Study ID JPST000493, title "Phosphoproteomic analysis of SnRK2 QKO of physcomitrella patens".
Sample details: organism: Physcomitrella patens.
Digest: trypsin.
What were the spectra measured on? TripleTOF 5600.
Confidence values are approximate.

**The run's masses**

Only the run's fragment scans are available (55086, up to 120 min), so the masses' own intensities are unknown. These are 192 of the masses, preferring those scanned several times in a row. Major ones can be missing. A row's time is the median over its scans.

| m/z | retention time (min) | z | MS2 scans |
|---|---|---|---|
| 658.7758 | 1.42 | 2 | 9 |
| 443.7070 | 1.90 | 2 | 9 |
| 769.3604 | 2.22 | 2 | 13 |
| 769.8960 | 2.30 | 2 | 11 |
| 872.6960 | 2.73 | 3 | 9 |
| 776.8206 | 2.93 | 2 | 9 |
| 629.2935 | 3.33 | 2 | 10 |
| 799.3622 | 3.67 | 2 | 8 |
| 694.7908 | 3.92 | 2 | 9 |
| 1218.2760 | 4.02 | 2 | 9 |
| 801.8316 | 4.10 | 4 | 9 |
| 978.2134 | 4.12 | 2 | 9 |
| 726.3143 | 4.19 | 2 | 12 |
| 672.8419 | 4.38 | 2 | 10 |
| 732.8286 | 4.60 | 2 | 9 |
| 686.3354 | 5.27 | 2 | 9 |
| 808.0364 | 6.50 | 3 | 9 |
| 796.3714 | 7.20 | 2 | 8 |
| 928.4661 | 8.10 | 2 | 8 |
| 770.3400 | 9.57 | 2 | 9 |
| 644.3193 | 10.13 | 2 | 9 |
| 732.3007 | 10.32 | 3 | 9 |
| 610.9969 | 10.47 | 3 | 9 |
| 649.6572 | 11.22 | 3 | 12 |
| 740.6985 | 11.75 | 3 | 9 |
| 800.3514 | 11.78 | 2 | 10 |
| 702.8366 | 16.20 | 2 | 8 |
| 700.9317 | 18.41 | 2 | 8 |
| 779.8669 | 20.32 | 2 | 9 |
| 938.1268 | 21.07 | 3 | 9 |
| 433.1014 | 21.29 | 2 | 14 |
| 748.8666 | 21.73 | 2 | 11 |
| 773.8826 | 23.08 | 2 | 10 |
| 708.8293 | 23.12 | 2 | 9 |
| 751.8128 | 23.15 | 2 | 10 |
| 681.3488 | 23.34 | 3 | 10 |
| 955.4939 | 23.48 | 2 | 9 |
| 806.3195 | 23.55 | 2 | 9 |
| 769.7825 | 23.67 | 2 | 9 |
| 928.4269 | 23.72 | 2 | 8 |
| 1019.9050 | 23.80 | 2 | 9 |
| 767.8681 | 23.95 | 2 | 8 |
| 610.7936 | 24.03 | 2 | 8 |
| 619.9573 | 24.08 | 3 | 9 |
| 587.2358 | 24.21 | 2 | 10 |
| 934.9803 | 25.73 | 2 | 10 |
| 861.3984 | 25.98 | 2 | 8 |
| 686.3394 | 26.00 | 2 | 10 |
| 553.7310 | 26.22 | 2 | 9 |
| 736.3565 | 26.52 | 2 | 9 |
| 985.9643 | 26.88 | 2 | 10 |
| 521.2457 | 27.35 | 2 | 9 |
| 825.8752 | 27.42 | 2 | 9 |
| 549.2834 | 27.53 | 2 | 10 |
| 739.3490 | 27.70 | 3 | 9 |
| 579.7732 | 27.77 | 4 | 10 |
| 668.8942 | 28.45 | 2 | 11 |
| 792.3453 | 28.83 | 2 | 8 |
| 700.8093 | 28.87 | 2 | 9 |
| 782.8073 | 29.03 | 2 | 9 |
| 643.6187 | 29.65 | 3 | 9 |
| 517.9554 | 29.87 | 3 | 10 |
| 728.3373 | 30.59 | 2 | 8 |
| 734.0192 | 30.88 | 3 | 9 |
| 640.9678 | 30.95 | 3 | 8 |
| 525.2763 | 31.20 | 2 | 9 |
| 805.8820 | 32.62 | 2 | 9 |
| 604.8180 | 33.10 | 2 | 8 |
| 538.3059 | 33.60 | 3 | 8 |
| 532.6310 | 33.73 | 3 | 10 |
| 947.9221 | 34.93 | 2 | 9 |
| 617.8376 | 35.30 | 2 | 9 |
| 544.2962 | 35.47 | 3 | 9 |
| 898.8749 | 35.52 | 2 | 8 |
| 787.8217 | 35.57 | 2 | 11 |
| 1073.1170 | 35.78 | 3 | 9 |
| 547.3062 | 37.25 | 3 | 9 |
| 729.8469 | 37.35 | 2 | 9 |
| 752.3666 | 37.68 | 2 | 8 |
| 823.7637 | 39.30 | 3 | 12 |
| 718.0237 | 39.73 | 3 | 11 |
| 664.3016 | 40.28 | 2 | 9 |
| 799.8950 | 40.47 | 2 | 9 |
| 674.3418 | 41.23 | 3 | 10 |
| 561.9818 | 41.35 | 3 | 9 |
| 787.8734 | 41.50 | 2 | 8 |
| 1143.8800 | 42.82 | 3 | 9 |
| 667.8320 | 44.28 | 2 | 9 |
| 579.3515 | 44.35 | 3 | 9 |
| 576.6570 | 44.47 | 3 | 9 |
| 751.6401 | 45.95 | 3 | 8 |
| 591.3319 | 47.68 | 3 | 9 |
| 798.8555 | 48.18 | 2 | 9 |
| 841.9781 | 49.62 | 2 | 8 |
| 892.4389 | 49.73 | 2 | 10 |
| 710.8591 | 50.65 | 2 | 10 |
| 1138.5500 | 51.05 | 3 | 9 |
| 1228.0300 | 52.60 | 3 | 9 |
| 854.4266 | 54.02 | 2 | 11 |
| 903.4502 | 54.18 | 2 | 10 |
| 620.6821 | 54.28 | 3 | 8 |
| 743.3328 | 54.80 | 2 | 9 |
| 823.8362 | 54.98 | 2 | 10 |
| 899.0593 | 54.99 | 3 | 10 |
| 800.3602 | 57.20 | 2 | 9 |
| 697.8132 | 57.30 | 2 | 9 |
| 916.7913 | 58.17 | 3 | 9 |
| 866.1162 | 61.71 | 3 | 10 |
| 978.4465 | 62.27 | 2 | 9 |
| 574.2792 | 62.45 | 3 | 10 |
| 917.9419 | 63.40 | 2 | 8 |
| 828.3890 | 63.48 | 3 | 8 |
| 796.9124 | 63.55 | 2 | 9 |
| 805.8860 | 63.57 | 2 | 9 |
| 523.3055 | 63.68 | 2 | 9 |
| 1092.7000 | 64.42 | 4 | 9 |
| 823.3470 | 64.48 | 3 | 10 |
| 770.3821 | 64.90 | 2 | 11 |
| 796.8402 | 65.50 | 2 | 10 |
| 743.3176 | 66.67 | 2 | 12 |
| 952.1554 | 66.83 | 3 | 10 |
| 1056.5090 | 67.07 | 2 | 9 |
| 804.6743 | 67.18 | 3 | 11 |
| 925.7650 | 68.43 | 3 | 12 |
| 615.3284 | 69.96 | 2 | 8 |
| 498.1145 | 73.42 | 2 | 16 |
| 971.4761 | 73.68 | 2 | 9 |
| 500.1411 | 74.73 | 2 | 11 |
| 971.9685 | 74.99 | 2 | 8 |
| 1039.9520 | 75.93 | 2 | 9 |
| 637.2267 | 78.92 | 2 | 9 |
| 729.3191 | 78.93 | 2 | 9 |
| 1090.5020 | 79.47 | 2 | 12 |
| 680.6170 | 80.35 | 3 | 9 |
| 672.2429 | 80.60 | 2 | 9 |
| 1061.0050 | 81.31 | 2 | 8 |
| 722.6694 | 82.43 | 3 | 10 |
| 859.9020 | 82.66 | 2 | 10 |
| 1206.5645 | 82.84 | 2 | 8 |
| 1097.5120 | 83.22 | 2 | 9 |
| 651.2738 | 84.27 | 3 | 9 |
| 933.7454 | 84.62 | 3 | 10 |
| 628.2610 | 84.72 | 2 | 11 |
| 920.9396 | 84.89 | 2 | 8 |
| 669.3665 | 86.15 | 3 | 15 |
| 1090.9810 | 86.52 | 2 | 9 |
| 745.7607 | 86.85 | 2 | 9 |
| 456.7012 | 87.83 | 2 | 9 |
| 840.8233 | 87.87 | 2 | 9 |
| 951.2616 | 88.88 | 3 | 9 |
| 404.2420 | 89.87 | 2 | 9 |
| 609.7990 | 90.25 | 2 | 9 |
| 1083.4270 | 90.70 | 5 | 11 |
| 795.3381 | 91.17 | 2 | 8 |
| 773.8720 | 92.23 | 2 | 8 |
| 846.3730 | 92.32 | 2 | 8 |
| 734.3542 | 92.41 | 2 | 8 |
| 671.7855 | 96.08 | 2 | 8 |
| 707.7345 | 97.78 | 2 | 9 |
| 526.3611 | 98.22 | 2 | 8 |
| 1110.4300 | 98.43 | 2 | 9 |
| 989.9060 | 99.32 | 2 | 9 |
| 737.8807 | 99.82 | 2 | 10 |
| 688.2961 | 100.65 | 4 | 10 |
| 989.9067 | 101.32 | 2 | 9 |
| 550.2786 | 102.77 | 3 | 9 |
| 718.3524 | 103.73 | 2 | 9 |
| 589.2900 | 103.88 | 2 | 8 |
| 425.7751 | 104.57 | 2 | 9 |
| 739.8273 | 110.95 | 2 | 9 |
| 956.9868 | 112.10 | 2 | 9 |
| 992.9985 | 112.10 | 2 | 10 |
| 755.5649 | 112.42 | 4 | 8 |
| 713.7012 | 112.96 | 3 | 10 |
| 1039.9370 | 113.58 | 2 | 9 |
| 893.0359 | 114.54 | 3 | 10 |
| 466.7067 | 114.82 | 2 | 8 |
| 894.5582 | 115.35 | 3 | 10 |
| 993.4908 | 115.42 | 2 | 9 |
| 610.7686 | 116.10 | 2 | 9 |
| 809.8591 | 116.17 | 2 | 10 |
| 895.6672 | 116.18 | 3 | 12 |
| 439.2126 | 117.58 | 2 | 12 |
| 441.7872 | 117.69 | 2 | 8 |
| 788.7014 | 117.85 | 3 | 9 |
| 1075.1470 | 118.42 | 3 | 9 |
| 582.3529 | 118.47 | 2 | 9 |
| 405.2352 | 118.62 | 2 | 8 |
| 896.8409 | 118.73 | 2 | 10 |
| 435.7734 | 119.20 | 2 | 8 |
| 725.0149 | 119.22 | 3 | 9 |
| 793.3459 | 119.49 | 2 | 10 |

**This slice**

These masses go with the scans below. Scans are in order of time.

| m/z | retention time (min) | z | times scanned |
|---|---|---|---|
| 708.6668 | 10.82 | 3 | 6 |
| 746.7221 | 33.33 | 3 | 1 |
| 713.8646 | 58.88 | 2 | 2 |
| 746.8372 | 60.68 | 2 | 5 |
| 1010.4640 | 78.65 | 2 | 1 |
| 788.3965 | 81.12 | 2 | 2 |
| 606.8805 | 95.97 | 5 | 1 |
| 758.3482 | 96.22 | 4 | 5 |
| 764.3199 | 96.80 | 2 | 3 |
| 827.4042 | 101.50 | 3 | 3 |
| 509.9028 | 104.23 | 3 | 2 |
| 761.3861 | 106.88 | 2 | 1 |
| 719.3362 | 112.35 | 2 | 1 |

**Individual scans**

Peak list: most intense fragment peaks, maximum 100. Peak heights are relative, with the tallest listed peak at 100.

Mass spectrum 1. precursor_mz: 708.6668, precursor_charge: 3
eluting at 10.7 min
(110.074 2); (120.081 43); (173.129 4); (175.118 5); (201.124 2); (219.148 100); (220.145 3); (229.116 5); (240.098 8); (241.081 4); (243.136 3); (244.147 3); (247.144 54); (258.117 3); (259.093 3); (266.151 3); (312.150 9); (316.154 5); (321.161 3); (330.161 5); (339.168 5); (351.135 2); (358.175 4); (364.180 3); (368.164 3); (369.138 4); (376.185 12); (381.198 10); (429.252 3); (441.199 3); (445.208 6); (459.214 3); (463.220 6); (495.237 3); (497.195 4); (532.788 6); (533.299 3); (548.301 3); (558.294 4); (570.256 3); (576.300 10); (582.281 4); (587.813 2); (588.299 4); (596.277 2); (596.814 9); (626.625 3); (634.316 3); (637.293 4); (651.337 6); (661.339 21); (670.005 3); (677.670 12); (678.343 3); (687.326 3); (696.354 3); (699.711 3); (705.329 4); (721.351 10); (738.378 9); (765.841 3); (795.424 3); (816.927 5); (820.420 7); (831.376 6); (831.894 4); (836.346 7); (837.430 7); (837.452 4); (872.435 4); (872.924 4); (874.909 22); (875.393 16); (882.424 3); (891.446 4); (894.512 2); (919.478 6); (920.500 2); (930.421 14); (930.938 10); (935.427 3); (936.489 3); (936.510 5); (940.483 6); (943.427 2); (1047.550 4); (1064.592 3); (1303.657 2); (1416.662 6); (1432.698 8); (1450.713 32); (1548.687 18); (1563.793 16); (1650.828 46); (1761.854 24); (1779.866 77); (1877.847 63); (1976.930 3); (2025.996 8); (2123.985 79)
Peptide: FVESLEEQQVVSGGRHS(ph)R
Certainty: 95%
Ion assignments:
| m/z | ion |
|---|---|
| 175.12 | y1 |
| 836.35 | y7 |
| 935.43 | y8 |
| 1548.69 | y13 |
| 831.38 | y14++ |
| 874.91 | y15++ |
| 1877.85 | y16 |
| 626.63 | y16+++ |
| 1976.93 | y17 |
| 247.14 | b2 |
| 376.19 | b3 |
| 463.22 | b4 |
| 576.30 | b5 |
| 1432.70 | b13 |
| 381.20 | y3-H3PO4 |
| 651.34 | y6-H3PO4 |
| 738.38 | y7-H3PO4 |
| 837.45 | y8-H3PO4 |
| 459.21 | y8-H2O++ |
| 936.51 | y9-H3PO4 |
| 1064.59 | y10-H3PO4 |
| 532.79 | y10-H3PO4++ |
| 596.81 | y11-H3PO4++ |
| 637.29 | y11-NH3++ |
| 661.34 | y12-H3PO4++ |
| 1450.71 | y13-H3PO4 |
| 765.84 | y13-H2O++ |
| 1563.79 | y14-H3PO4 |
| 1650.83 | y15-H3PO4 |
| 1779.87 | y16-H3PO4 |
| 930.42 | y16-H2O++ |
| 358.18 | b3-H2O |
| 445.21 | b4-H2O |
| 558.29 | b5-H2O |
| 687.33 | b6-H2O |
| 219.15 | a2 |
| 2123.99 | precursor |
| 173.13 | internal SL-CO |
| 201.12 | internal SL |
| 229.12 | internal VE |
| 241.08 | internal EE-H2O |
| 259.09 | internal EE |
| 110.07 | H immonium |
| 120.08 | F immonium |

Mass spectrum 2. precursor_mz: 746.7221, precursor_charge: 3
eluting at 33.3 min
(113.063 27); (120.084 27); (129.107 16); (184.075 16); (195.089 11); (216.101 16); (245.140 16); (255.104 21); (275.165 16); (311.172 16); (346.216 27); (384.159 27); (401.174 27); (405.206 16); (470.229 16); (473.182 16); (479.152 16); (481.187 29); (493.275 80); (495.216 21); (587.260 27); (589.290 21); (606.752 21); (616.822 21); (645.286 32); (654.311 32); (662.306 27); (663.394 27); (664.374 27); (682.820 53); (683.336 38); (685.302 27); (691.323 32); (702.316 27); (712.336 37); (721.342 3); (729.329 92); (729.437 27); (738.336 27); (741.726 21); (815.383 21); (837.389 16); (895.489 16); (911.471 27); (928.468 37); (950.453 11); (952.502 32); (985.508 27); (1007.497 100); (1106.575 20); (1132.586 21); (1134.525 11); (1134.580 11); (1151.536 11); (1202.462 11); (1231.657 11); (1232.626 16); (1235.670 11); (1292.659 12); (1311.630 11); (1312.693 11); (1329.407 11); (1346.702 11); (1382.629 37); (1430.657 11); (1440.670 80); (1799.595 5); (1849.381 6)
Peptide: SQNADSVLIGFVGGTEGIFAQK
Certainty: 90%
Ion assignments:
| m/z | ion |
|---|---|
| 493.28 | y4 |
| 663.39 | y6 |
| 1007.50 | y10 |
| 1106.58 | y11 |
| 216.10 | b2 |
| 401.17 | b4 |
| 702.32 | b7 |
| 815.38 | b8 |
| 928.47 | b9 |
| 985.51 | b10 |
| 1132.59 | b11 |
| 1292.66 | y13-H2O |

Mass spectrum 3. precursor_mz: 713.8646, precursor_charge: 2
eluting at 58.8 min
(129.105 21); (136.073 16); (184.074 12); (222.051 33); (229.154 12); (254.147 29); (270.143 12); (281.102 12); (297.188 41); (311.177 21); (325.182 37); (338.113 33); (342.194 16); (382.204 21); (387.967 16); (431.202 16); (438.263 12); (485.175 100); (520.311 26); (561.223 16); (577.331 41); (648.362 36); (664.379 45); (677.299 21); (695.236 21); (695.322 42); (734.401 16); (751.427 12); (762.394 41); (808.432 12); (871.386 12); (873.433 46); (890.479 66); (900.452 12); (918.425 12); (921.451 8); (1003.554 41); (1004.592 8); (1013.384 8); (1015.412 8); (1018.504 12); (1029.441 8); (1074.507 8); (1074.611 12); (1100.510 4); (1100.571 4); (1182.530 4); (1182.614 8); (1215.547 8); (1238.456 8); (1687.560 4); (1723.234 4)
Peptide: ALS(ph)AIQNAGPLYK isolated at M+1
Certainty: 99%
Ion assignments:
| m/z | ion |
|---|---|
| 520.31 | y4 |
| 577.33 | y5 |
| 648.36 | y6 |
| 890.48 | y8 |
| 1003.55 | y9 |
| 1074.61 | y10 |
| 873.43 | y8-NH3 |
| 254.15 | b3-H3PO4 |
| 325.18 | b4-H3PO4 |
| 438.26 | b5-H3PO4 |
| 808.43 | b9-H3PO4 |
| 664.38 | precursor-H3PO4++ |
| 136.07 | Y immonium |

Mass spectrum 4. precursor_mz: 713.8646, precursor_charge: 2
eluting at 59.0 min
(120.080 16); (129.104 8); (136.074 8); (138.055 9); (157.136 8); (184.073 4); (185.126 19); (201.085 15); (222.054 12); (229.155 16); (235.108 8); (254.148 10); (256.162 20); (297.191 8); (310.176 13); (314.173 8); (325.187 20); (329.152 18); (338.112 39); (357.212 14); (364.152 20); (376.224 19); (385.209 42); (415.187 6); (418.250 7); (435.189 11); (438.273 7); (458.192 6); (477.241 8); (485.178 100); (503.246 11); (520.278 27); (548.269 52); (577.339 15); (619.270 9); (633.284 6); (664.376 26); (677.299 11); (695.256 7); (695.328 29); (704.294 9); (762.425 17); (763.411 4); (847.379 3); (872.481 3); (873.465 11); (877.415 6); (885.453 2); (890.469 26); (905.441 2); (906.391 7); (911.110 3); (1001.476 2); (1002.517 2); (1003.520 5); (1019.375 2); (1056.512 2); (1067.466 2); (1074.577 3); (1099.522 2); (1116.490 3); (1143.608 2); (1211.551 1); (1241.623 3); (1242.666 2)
Peptide: ALS(ph)AIQNAGPLYK isolated at M+1
Certainty: 99%
Ion assignments:
| m/z | ion |
|---|---|
| 310.18 | y2 |
| 577.34 | y5 |
| 762.43 | y7 |
| 890.47 | y8 |
| 1074.58 | y10 |
| 185.13 | b2 |
| 906.39 | b9 |
| 1143.61 | y11-H3PO4 |
| 254.15 | b3-H3PO4 |
| 325.19 | b4-H3PO4 |
| 438.27 | b5-H3PO4 |
| 1099.52 | b11-NH3 |
| 157.14 | a2 |
| 664.38 | precursor-H3PO4++ |
| 136.07 | Y immonium |

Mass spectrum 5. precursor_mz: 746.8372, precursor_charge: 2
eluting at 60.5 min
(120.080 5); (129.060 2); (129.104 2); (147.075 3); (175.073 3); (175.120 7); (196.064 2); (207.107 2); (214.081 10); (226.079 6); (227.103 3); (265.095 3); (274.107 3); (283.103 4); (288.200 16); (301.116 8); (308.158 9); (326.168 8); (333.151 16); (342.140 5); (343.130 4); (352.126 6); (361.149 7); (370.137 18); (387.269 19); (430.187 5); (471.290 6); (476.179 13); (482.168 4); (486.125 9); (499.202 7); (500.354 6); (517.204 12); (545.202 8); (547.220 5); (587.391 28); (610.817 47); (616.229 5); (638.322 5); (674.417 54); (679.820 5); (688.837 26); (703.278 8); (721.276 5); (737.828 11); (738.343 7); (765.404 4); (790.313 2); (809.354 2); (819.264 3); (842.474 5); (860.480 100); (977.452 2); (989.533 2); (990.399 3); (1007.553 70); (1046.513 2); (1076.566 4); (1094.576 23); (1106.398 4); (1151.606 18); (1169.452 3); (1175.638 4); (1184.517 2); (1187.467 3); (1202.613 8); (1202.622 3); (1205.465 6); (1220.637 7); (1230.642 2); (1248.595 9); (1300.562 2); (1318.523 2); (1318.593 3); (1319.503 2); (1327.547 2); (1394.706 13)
Peptide: SSS(ph)GSFDASSIVLR
Certainty: 98%
Ion assignments:
| m/z | ion |
|---|---|
| 175.12 | y1 |
| 288.20 | y2 |
| 387.27 | y3 |
| 500.35 | y4 |
| 587.39 | y5 |
| 674.42 | y6 |
| 860.48 | y8 |
| 1007.55 | y9 |
| 1094.58 | y10 |
| 1151.61 | y11 |
| 1318.59 | y12 |
| 175.07 | b2 |
| 486.13 | b5 |
| 819.26 | b8 |
| 1106.40 | b11 |
| 1205.47 | b12 |
| 842.47 | y8-H2O |
| 989.53 | y9-H2O |
| 1076.57 | y10-H2O |
| 1220.64 | y12-H3PO4 |
| 610.82 | y12-H3PO4++ |
| 301.12 | b4-H3PO4 |
| 721.28 | b8-H3PO4 |
| 1187.47 | b12-H2O |
| 1300.56 | b13-H2O |
| 147.08 | a2 |
| 737.83 | precursor-H2O++ |
| 120.08 | F immonium |

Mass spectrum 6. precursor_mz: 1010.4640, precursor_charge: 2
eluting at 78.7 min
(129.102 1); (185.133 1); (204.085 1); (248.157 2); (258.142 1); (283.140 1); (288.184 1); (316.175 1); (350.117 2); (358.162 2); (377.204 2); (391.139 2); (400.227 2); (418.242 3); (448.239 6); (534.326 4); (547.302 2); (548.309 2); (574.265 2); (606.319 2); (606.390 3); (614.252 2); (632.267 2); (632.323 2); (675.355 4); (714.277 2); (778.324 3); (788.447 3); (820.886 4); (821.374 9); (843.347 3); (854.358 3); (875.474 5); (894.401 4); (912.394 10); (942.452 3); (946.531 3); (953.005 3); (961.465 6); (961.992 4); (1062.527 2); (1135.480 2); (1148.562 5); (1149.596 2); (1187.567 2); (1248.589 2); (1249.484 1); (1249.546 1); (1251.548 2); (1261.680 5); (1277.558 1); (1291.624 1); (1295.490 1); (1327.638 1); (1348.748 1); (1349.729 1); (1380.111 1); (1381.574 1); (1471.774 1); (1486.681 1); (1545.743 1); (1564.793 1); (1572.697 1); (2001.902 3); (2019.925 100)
Peptide: VGSNS(ph)FSLSDASLQVAETK
Certainty: 60%
Competing matches: VGSNSFS(ph)LSDASLQVAETK (confidence 35%)
The peaks do not settle the modification site.
Ion assignments, taking the likeliest candidate:
| m/z | ion |
|---|---|
| 248.16 | y2 |
| 377.20 | y3 |
| 448.24 | y4 |
| 547.30 | y5 |
| 675.36 | y6 |
| 788.45 | y7 |
| 875.47 | y8 |
| 946.53 | y9 |
| 1148.56 | y11 |
| 1261.68 | y12 |
| 1572.70 | b15 |
| 1564.79 | y15-H3PO4 |
| 574.27 | b6-H3PO4 |
| 854.36 | b8-H2O |
| 1545.74 | b16-H3PO4 |
| 129.10 | a2 |
| 961.47 | precursor-H3PO4++ |
| 2019.93 | precursor |

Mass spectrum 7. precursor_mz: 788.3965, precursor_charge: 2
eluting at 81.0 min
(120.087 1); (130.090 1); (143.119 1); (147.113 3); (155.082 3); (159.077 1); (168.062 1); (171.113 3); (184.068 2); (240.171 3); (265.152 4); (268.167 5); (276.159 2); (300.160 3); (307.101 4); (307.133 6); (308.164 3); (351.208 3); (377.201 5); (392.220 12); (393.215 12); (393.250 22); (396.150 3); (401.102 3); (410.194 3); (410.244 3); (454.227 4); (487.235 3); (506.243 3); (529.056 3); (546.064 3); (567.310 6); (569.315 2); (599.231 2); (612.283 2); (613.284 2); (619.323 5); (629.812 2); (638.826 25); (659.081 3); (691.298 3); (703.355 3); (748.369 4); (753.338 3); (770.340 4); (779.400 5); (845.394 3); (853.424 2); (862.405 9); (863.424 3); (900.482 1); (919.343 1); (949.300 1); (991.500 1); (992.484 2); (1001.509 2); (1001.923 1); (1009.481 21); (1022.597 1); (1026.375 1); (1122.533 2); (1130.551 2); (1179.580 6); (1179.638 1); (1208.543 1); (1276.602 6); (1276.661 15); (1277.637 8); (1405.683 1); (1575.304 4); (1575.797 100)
Peptide: IGEPGIFNELETEK
Certainty: 99%
Ion assignments:
| m/z | ion |
|---|---|
| 147.11 | y1 |
| 276.16 | y2 |
| 377.20 | y3 |
| 506.24 | y4 |
| 619.32 | y5 |
| 748.37 | y6 |
| 862.41 | y7 |
| 1009.48 | y8 |
| 1179.58 | y10 |
| 1276.66 | y11 |
| 638.83 | y11++ |
| 1405.68 | y12 |
| 703.36 | y12++ |
| 171.11 | b2 |
| 300.16 | b3 |
| 454.23 | b5 |
| 567.31 | b6 |
| 845.39 | y7-NH3 |
| 629.81 | y11-H2O++ |
| 143.12 | a2 |
| 779.40 | precursor-H2O++ |
| 268.17 | internal PGI |

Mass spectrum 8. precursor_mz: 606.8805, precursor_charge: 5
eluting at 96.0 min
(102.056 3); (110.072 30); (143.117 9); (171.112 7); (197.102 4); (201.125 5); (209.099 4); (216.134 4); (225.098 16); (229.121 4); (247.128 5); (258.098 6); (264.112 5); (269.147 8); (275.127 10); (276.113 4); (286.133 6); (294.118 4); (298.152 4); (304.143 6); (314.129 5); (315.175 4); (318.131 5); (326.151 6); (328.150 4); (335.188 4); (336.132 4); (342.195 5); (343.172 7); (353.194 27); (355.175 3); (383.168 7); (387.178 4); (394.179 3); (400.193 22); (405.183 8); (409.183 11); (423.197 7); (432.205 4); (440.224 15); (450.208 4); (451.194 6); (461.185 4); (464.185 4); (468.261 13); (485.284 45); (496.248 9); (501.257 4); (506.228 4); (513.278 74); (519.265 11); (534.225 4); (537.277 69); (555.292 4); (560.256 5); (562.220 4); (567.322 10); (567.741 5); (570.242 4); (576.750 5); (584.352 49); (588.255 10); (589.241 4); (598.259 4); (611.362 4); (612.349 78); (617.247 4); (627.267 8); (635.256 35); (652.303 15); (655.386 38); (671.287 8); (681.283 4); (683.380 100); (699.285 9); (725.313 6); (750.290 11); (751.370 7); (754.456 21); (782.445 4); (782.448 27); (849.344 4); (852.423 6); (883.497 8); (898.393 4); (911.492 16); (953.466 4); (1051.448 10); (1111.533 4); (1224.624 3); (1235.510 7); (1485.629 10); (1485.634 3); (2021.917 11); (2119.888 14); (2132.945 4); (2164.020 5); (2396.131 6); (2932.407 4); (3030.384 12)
Peptide: RGEGLVAVEPTDHHHADGTTTVDPSHS(ph)K
Certainty: 95%
Competing matches: RGEGLVAVEPTDHHHADGTTTVDPS(ph)HSK (confidence 5%)
The peaks do not settle the modification site.
Ion assignments, taking the likeliest candidate:
| m/z | ion |
|---|---|
| 635.26 | y5 |
| 318.13 | y5++ |
| 750.29 | y6 |
| 849.34 | y7 |
| 1051.45 | y9 |
| 576.75 | y10++ |
| 2119.89 | y19 |
| 343.17 | b3 |
| 400.19 | b4 |
| 513.28 | b5 |
| 612.35 | b6 |
| 683.38 | b7 |
| 342.20 | b7++ |
| 782.45 | b8 |
| 911.49 | b9 |
| 555.29 | b11++ |
| 1224.62 | b12 |
| 2396.13 | b23 |
| 216.13 | y2-H3PO4 |
| 353.19 | y3-H3PO4 |
| 440.22 | y4-H3PO4 |
| 537.28 | y5-H3PO4 |
| 617.25 | y5-H2O |
| 269.15 | y5-H3PO4++ |
| 652.30 | y6-H3PO4 |
| 751.37 | y7-H3PO4 |
| 852.42 | y8-H3PO4 |
| 953.47 | y9-H3PO4 |
| 567.74 | y10-H2O++ |
| 1111.53 | y11-H3PO4 |
| 2021.92 | y19-H3PO4 |
| 197.10 | b2-NH3 |
| 326.15 | b3-NH3 |
| 383.17 | b4-NH3 |
| 496.25 | b5-NH3 |
| 2164.02 | b21-H2O |
| 315.18 | a3 |
| 485.28 | a5 |
| 584.35 | a6 |
| 655.39 | a7 |
| 754.46 | a8 |
| 883.50 | a9 |
| 3030.38 | precursor |
| 143.12 | internal GL-CO |
| 171.11 | internal GL |
| 201.13 | internal TV |
| 225.10 | internal SH |
| 247.13 | internal HH-CO |
| 275.13 | internal HH |
| 328.15 | internal EPT |
| 451.19 | internal PTDH |
| 588.26 | internal PTDHH |
| 725.31 | internal PTDHHH |
| 102.06 | E immonium |
| 110.07 | H immonium |

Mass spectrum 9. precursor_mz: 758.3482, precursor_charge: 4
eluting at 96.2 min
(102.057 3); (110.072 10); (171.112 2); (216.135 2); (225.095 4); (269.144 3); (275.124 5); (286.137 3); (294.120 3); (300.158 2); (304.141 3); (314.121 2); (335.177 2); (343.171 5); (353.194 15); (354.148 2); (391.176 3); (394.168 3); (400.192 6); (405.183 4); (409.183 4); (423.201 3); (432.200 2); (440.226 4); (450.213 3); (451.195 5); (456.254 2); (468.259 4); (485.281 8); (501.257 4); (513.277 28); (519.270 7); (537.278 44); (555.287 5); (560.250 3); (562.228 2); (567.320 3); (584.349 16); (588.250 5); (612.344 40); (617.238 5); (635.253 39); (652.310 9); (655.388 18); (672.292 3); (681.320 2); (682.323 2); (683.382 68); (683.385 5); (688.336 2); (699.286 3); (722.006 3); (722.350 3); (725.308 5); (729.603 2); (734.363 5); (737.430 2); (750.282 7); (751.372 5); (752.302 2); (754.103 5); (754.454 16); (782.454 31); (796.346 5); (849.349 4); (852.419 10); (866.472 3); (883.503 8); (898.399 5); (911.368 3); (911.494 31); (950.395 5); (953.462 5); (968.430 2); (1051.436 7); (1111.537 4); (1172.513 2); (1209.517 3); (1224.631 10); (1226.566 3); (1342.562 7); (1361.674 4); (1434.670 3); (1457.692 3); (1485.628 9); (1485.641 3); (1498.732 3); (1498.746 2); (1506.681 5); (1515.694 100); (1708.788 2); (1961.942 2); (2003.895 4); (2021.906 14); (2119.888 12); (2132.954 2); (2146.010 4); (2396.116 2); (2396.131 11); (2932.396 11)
The same neutral mass as scan 8, at another charge and at about the same time. Recurring here: that scan's b9, b12, b23, y5, y6, y7, y9 and y19.
Peptide: RGEGLVAVEPTDHHHADGTTTVDPSHS(ph)K
Certainty: 90%
Competing matches: RGEGLVAVEPTDHHHADGTTTVDPS(ph)HSK (confidence 10%)
The peaks do not settle the modification site.
Ion assignments, taking the likeliest candidate:
| m/z | ion |
|---|---|
| 635.25 | y5 |
| 750.28 | y6 |
| 849.35 | y7 |
| 950.40 | y8 |
| 1051.44 | y9 |
| 1209.52 | y11 |
| 2119.89 | y19 |
| 343.17 | b3 |
| 400.19 | b4 |
| 513.28 | b5 |
| 612.34 | b6 |
| 683.39 | b7 |
| 782.45 | b8 |
| 911.49 | b9 |
| 456.25 | b9++ |
| 1224.63 | b12 |
| 1361.67 | b13 |
| 1498.75 | b14 |
| 2396.12 | b23 |
| 216.14 | y2-H3PO4 |
| 353.19 | y3-H3PO4 |
| 440.23 | y4-H3PO4 |
| 537.28 | y5-H3PO4 |
| 617.24 | y5-H2O |
| 269.14 | y5-H3PO4++ |
| 652.31 | y6-H3PO4 |
| 751.37 | y7-H3PO4 |
| 852.42 | y8-H3PO4 |
| 953.46 | y9-H3PO4 |
| 1111.54 | y11-H3PO4 |
| 1226.57 | y12-H3PO4 |
| 1434.67 | y14-H3PO4 |
| 1708.79 | y16-H3PO4 |
| 2021.91 | y19-H3PO4 |
| 1961.94 | b19-H2O |
| 485.28 | a5 |
| 584.35 | a6 |
| 655.39 | a7 |
| 754.45 | a8 |
| 883.50 | a9 |
| 754.10 | precursor-NH3++++ |
| 1515.69 | precursor++ |
| 171.11 | internal GL |
| 275.12 | internal HH |
| 451.20 | internal PTDH |
| 588.25 | internal PTDHH |
| 725.31 | internal PTDHHH |
| 110.07 | H immonium |

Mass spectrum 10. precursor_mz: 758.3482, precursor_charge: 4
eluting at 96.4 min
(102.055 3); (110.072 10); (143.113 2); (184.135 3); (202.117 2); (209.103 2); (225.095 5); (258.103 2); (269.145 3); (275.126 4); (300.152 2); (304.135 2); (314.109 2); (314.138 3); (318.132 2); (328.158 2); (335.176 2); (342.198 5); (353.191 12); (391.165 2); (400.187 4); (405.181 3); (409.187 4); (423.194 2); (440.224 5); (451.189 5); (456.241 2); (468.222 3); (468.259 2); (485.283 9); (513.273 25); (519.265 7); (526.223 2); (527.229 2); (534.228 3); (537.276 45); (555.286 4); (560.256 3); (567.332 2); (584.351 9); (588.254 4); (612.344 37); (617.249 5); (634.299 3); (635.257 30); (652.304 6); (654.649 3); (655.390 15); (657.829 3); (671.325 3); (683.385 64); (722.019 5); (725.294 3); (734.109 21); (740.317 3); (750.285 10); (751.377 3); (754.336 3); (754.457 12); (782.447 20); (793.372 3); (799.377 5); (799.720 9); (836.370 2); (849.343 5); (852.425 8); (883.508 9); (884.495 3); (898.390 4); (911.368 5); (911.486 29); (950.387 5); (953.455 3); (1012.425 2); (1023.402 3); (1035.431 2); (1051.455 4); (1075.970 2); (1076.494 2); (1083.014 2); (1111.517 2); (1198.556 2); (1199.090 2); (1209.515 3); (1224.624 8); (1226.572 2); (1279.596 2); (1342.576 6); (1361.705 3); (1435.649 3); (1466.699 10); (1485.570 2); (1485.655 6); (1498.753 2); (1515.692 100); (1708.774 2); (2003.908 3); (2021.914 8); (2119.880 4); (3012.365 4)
Same precursor as scan 9 and at about the same time. Shared peaks include scan 9's b14, y5, y6, y7, y8, y9, y11 and y19.
Peptide: RGEGLVAVEPTDHHHADGTTTVDPSHS(ph)K
Certainty: 95%
Ion assignments:
| m/z | ion |
|---|---|
| 314.11 | y2 |
| 635.26 | y5 |
| 318.13 | y5++ |
| 750.29 | y6 |
| 849.34 | y7 |
| 950.39 | y8 |
| 1051.46 | y9 |
| 526.22 | y9++ |
| 1209.52 | y11 |
| 2119.88 | y19 |
| 400.19 | b4 |
| 513.27 | b5 |
| 612.34 | b6 |
| 683.39 | b7 |
| 342.20 | b7++ |
| 782.45 | b8 |
| 911.49 | b9 |
| 1224.62 | b12 |
| 1361.71 | b13 |
| 1498.75 | b14 |
| 1198.56 | b23++ |
| 799.38 | b23+++ |
| 353.19 | y3-H3PO4 |
| 440.22 | y4-H3PO4 |
| 537.28 | y5-H3PO4 |
| 617.25 | y5-H2O |
| 269.15 | y5-H3PO4++ |
| 652.30 | y6-H3PO4 |
| 751.38 | y7-H3PO4 |
| 852.43 | y8-H3PO4 |
| 953.46 | y9-H3PO4 |
| 1111.52 | y11-H3PO4 |
| 1226.57 | y12-H3PO4 |
| 1708.77 | y16-H3PO4 |
| 2021.91 | y19-H3PO4 |
| 1075.97 | y20-H3PO4++ |
| 1083.01 | b21-NH3++ |
| 485.28 | a5 |
| 584.35 | a6 |
| 655.39 | a7 |
| 754.46 | a8 |
| 1515.69 | precursor++ |
| 209.10 | internal HA |
| 275.13 | internal HH |
| 300.15 | internal EGL |
| 588.25 | internal PTDHH |
| 102.06 | E immonium |
| 110.07 | H immonium |

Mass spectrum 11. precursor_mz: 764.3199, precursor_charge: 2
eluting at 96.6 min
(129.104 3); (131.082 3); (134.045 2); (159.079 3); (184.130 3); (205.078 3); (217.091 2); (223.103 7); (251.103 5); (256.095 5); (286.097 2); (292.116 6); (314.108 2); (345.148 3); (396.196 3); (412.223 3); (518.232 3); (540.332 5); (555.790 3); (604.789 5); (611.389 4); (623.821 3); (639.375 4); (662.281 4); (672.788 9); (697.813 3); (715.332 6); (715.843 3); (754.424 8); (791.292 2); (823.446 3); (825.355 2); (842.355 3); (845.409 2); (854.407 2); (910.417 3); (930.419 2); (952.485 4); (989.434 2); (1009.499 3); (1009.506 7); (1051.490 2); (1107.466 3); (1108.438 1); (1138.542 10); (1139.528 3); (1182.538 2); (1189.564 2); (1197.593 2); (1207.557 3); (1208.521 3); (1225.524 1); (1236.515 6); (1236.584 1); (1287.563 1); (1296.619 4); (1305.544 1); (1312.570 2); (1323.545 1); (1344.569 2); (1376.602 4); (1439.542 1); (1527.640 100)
Peptide: VGNLRVDS(ph)EGESAD
Certainty: 99%
Ion assignments:
| m/z | ion |
|---|---|
| 134.05 | y1 |
| 205.08 | y2 |
| 292.12 | y3 |
| 540.33 | b5 |
| 754.42 | b7 |
| 1107.47 | b10 |
| 1236.52 | b11 |
| 1323.55 | b12 |
| 662.28 | b12++ |
| 697.81 | b13++ |
| 823.45 | b8-H3PO4 |
| 412.22 | b8-H3PO4++ |
| 952.49 | b9-H3PO4 |
| 1009.51 | b10-H3PO4 |
| 1138.54 | b11-H3PO4 |
| 1305.54 | b12-H2O |
| 1296.62 | b13-H3PO4 |
| 1376.60 | b13-H2O |
| 129.10 | a2 |
| 1208.52 | a11 |
| 715.33 | precursor-H3PO4++ |

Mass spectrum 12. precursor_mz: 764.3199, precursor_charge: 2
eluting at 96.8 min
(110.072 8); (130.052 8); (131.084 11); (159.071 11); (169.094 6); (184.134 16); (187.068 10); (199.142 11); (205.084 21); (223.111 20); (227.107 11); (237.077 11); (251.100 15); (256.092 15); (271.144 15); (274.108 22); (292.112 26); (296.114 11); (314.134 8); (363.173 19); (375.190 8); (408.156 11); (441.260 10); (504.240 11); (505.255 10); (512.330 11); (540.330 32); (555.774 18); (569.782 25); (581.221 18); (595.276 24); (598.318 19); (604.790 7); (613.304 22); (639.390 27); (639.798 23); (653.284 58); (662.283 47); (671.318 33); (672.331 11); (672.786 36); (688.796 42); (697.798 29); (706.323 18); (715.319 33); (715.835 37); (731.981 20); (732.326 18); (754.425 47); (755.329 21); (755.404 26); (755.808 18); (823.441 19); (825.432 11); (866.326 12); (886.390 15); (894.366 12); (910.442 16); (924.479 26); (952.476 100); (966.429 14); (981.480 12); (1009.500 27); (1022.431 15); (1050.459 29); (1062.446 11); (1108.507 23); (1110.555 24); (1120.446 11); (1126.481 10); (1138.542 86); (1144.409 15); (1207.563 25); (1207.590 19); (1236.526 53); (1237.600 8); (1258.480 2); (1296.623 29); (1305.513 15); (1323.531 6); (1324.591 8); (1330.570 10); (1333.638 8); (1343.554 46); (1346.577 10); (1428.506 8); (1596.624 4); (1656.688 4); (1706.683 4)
The same precursor as scan 11 and at about the same time. The peaks in common include scan 11's b5, b7, b11, b12, b12++, b13++, y2 and y3.
Peptide: VGNLRVDS(ph)EGESAD
Certainty: 99%
Ion assignments:
| m/z | ion |
|---|---|
| 205.08 | y2 |
| 292.11 | y3 |
| 1144.41 | y10 |
| 271.14 | b3 |
| 540.33 | b5 |
| 639.39 | b6 |
| 754.43 | b7 |
| 1050.46 | b9 |
| 1236.53 | b11 |
| 1323.53 | b12 |
| 662.28 | b12++ |
| 697.80 | b13++ |
| 187.07 | y2-H2O |
| 274.11 | y3-H2O |
| 1330.57 | y13-H3PO4 |
| 823.44 | b8-H3PO4 |
| 952.48 | b9-H3PO4 |
| 1009.50 | b10-H3PO4 |
| 505.26 | b10-H3PO4++ |
| 1138.54 | b11-H3PO4 |
| 569.78 | b11-H3PO4++ |
| 613.30 | b12-H3PO4++ |
| 653.28 | b12-H2O++ |
| 1296.62 | b13-H3PO4 |
| 688.80 | b13-H2O++ |
| 512.33 | a5 |
| 715.32 | precursor-H3PO4++ |
| 755.33 | precursor-H2O++ |
| 755.81 | precursor-NH3++ |

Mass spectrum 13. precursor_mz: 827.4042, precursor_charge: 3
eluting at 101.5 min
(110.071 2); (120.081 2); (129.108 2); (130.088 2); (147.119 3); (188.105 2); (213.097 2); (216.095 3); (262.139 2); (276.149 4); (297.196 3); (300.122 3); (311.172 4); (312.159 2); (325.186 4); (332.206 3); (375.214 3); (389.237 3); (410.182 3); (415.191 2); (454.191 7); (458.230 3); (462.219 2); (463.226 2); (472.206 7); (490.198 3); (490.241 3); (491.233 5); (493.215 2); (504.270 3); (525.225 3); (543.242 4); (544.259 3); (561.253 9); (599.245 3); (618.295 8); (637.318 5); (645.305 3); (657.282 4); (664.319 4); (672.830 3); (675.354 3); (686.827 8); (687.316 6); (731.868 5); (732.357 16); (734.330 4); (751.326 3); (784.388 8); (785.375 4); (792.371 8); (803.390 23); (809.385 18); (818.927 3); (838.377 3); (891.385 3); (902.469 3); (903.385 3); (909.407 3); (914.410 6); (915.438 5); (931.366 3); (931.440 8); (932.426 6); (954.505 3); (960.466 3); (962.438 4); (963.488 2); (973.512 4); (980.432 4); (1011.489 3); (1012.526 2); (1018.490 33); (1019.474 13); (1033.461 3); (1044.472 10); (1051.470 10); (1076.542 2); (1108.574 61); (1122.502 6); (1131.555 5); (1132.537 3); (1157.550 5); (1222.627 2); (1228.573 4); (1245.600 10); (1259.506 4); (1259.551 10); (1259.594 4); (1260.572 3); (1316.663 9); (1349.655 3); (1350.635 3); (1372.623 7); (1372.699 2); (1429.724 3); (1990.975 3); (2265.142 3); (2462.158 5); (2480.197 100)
Peptide: NTLEDYKEEHIPGAVFFDLDK
Certainty: 99%
Ion assignments:
| m/z | ion |
|---|---|
| 262.14 | y2 |
| 490.24 | y4 |
| 637.32 | y5 |
| 784.39 | y6 |
| 954.51 | y8 |
| 1108.57 | y10 |
| 2265.14 | y19 |
| 216.10 | b2 |
| 458.23 | b4 |
| 1122.50 | b9 |
| 1259.55 | b10 |
| 1372.62 | b11 |
| 686.83 | b11++ |
| 1990.98 | b17 |
| 130.09 | y1-NH3 |
| 311.17 | b3-H2O |
| 312.16 | b3-NH3 |
| 1044.47 | b18-H2O++ |
| 188.11 | a2 |
| 2480.20 | precursor |
| 325.19 | internal PGAV |
| 110.07 | H immonium |
| 120.08 | F immonium |

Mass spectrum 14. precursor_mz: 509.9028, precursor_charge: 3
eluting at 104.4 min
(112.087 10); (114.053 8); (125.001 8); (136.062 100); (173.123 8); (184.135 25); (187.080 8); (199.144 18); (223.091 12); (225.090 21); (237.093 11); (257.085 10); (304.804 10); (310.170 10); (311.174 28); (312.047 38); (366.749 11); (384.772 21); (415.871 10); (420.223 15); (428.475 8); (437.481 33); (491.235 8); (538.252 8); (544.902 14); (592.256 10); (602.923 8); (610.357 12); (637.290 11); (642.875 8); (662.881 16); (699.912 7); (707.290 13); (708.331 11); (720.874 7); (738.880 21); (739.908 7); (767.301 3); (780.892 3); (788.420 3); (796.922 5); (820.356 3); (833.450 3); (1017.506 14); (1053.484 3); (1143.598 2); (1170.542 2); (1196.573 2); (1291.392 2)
Peptide: KLS(ph)EVAIDSEDNK
Certainty: 90%
Ion assignments:
| m/z | ion |
|---|---|
| 592.26 | y5 |
| 707.29 | y6 |
| 820.36 | y7 |
| 637.29 | b5 |
| 708.33 | b6 |
| 610.36 | b6-H3PO4 |

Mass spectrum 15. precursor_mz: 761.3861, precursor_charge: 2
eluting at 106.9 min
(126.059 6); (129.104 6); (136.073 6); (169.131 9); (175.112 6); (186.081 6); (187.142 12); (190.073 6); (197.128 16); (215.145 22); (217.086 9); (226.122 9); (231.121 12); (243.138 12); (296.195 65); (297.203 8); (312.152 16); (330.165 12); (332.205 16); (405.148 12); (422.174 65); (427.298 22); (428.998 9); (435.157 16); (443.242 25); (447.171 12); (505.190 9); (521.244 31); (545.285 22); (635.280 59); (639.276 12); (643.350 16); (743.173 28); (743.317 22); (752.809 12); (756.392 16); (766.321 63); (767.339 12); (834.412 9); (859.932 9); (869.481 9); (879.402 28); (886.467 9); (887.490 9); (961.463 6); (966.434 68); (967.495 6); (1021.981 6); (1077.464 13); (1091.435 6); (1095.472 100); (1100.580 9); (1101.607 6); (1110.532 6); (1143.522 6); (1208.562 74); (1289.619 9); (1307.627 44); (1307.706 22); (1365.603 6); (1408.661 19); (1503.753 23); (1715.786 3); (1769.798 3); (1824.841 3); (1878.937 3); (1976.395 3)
Peptide: ITVIESLMNVC(cam)DK
Certainty: 99%
Ion assignments:
| m/z | ion |
|---|---|
| 422.17 | y3 |
| 521.24 | y4 |
| 635.28 | y5 |
| 766.32 | y6 |
| 879.40 | y7 |
| 966.43 | y8 |
| 1095.47 | y9 |
| 1208.56 | y10 |
| 1307.63 | y11 |
| 1408.66 | y12 |
| 887.49 | b8 |
| 129.10 | y1-H2O |
| 405.15 | y3-NH3 |
| 1077.46 | y9-H2O |
| 1289.62 | y11-H2O |
| 197.13 | b2-H2O |
| 296.20 | b3-H2O |
| 869.48 | b8-H2O |
| 187.14 | a2 |
| 330.17 | internal IES |
| 505.19 | internal MNVC(cam) |

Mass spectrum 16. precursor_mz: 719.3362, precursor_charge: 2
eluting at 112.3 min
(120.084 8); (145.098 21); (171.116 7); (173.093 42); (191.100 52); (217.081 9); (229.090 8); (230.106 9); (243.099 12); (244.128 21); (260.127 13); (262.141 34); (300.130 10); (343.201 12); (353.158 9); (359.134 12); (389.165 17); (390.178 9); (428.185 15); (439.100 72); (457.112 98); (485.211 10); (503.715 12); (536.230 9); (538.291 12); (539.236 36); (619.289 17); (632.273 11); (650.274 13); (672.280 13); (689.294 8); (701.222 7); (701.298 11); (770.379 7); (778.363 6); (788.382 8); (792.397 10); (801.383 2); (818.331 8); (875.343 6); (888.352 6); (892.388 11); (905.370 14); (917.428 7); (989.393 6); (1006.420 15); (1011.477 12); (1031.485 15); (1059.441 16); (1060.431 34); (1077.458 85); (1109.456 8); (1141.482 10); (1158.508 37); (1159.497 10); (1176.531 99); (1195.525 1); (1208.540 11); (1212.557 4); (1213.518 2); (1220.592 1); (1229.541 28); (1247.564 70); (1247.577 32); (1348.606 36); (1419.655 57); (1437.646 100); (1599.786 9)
Peptide: TASEGGFQNNAVATA
Certainty: 99%
Ion assignments:
| m/z | ion |
|---|---|
| 191.10 | y2 |
| 262.14 | y3 |
| 788.38 | y8 |
| 173.09 | b2 |
| 260.13 | b3 |
| 389.17 | b4 |
| 650.27 | b7 |
| 892.39 | b9 |
| 1006.42 | b10 |
| 1077.46 | b11 |
| 1176.53 | b12 |
| 1247.56 | b13 |
| 1348.61 | b14 |
| 244.13 | y3-H2O |
| 343.20 | y4-H2O |
| 770.38 | y8-H2O |
| 1031.49 | y11-H2O |
| 428.19 | b5-H2O |
| 632.27 | b7-H2O |
| 875.34 | b9-NH3 |
| 989.39 | b10-NH3 |
| 1059.44 | b11-H2O |
| 1060.43 | b11-NH3 |
| 1158.51 | b12-H2O |
| 1159.50 | b12-NH3 |
| 1229.54 | b13-H2O |
| 145.10 | a2 |
| 217.08 | internal SE |
| 300.13 | internal NNA |
| 390.18 | internal FQN |

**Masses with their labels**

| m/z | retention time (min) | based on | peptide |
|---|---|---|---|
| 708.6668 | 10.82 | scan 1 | FVESLEEQQVVSGGRHS(ph)R |
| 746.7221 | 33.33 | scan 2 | SQNADSVLIGFVGGTEGIFAQK |
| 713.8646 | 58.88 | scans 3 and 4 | ALS(ph)AIQNAGPLYK isolated at M+1 |
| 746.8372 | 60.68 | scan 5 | SSS(ph)GSFDASSIVLR |
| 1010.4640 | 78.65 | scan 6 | VGSNS(ph)FSLSDASLQVAETK (site uncertain) |
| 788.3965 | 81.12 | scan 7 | IGEPGIFNELETEK |
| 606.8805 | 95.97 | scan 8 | RGEGLVAVEPTDHHHADGTTTVDPSHS(ph)K (site uncertain) |
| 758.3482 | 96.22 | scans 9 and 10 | RGEGLVAVEPTDHHHADGTTTVDPSHS(ph)K |
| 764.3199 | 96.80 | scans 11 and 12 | VGNLRVDS(ph)EGESAD |
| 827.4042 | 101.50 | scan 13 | NTLEDYKEEHIPGAVFFDLDK |
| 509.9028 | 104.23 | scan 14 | KLS(ph)EVAIDSEDNK |
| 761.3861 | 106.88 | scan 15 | ITVIESLMNVC(cam)DK |
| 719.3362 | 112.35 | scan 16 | TASEGGFQNNAVATA |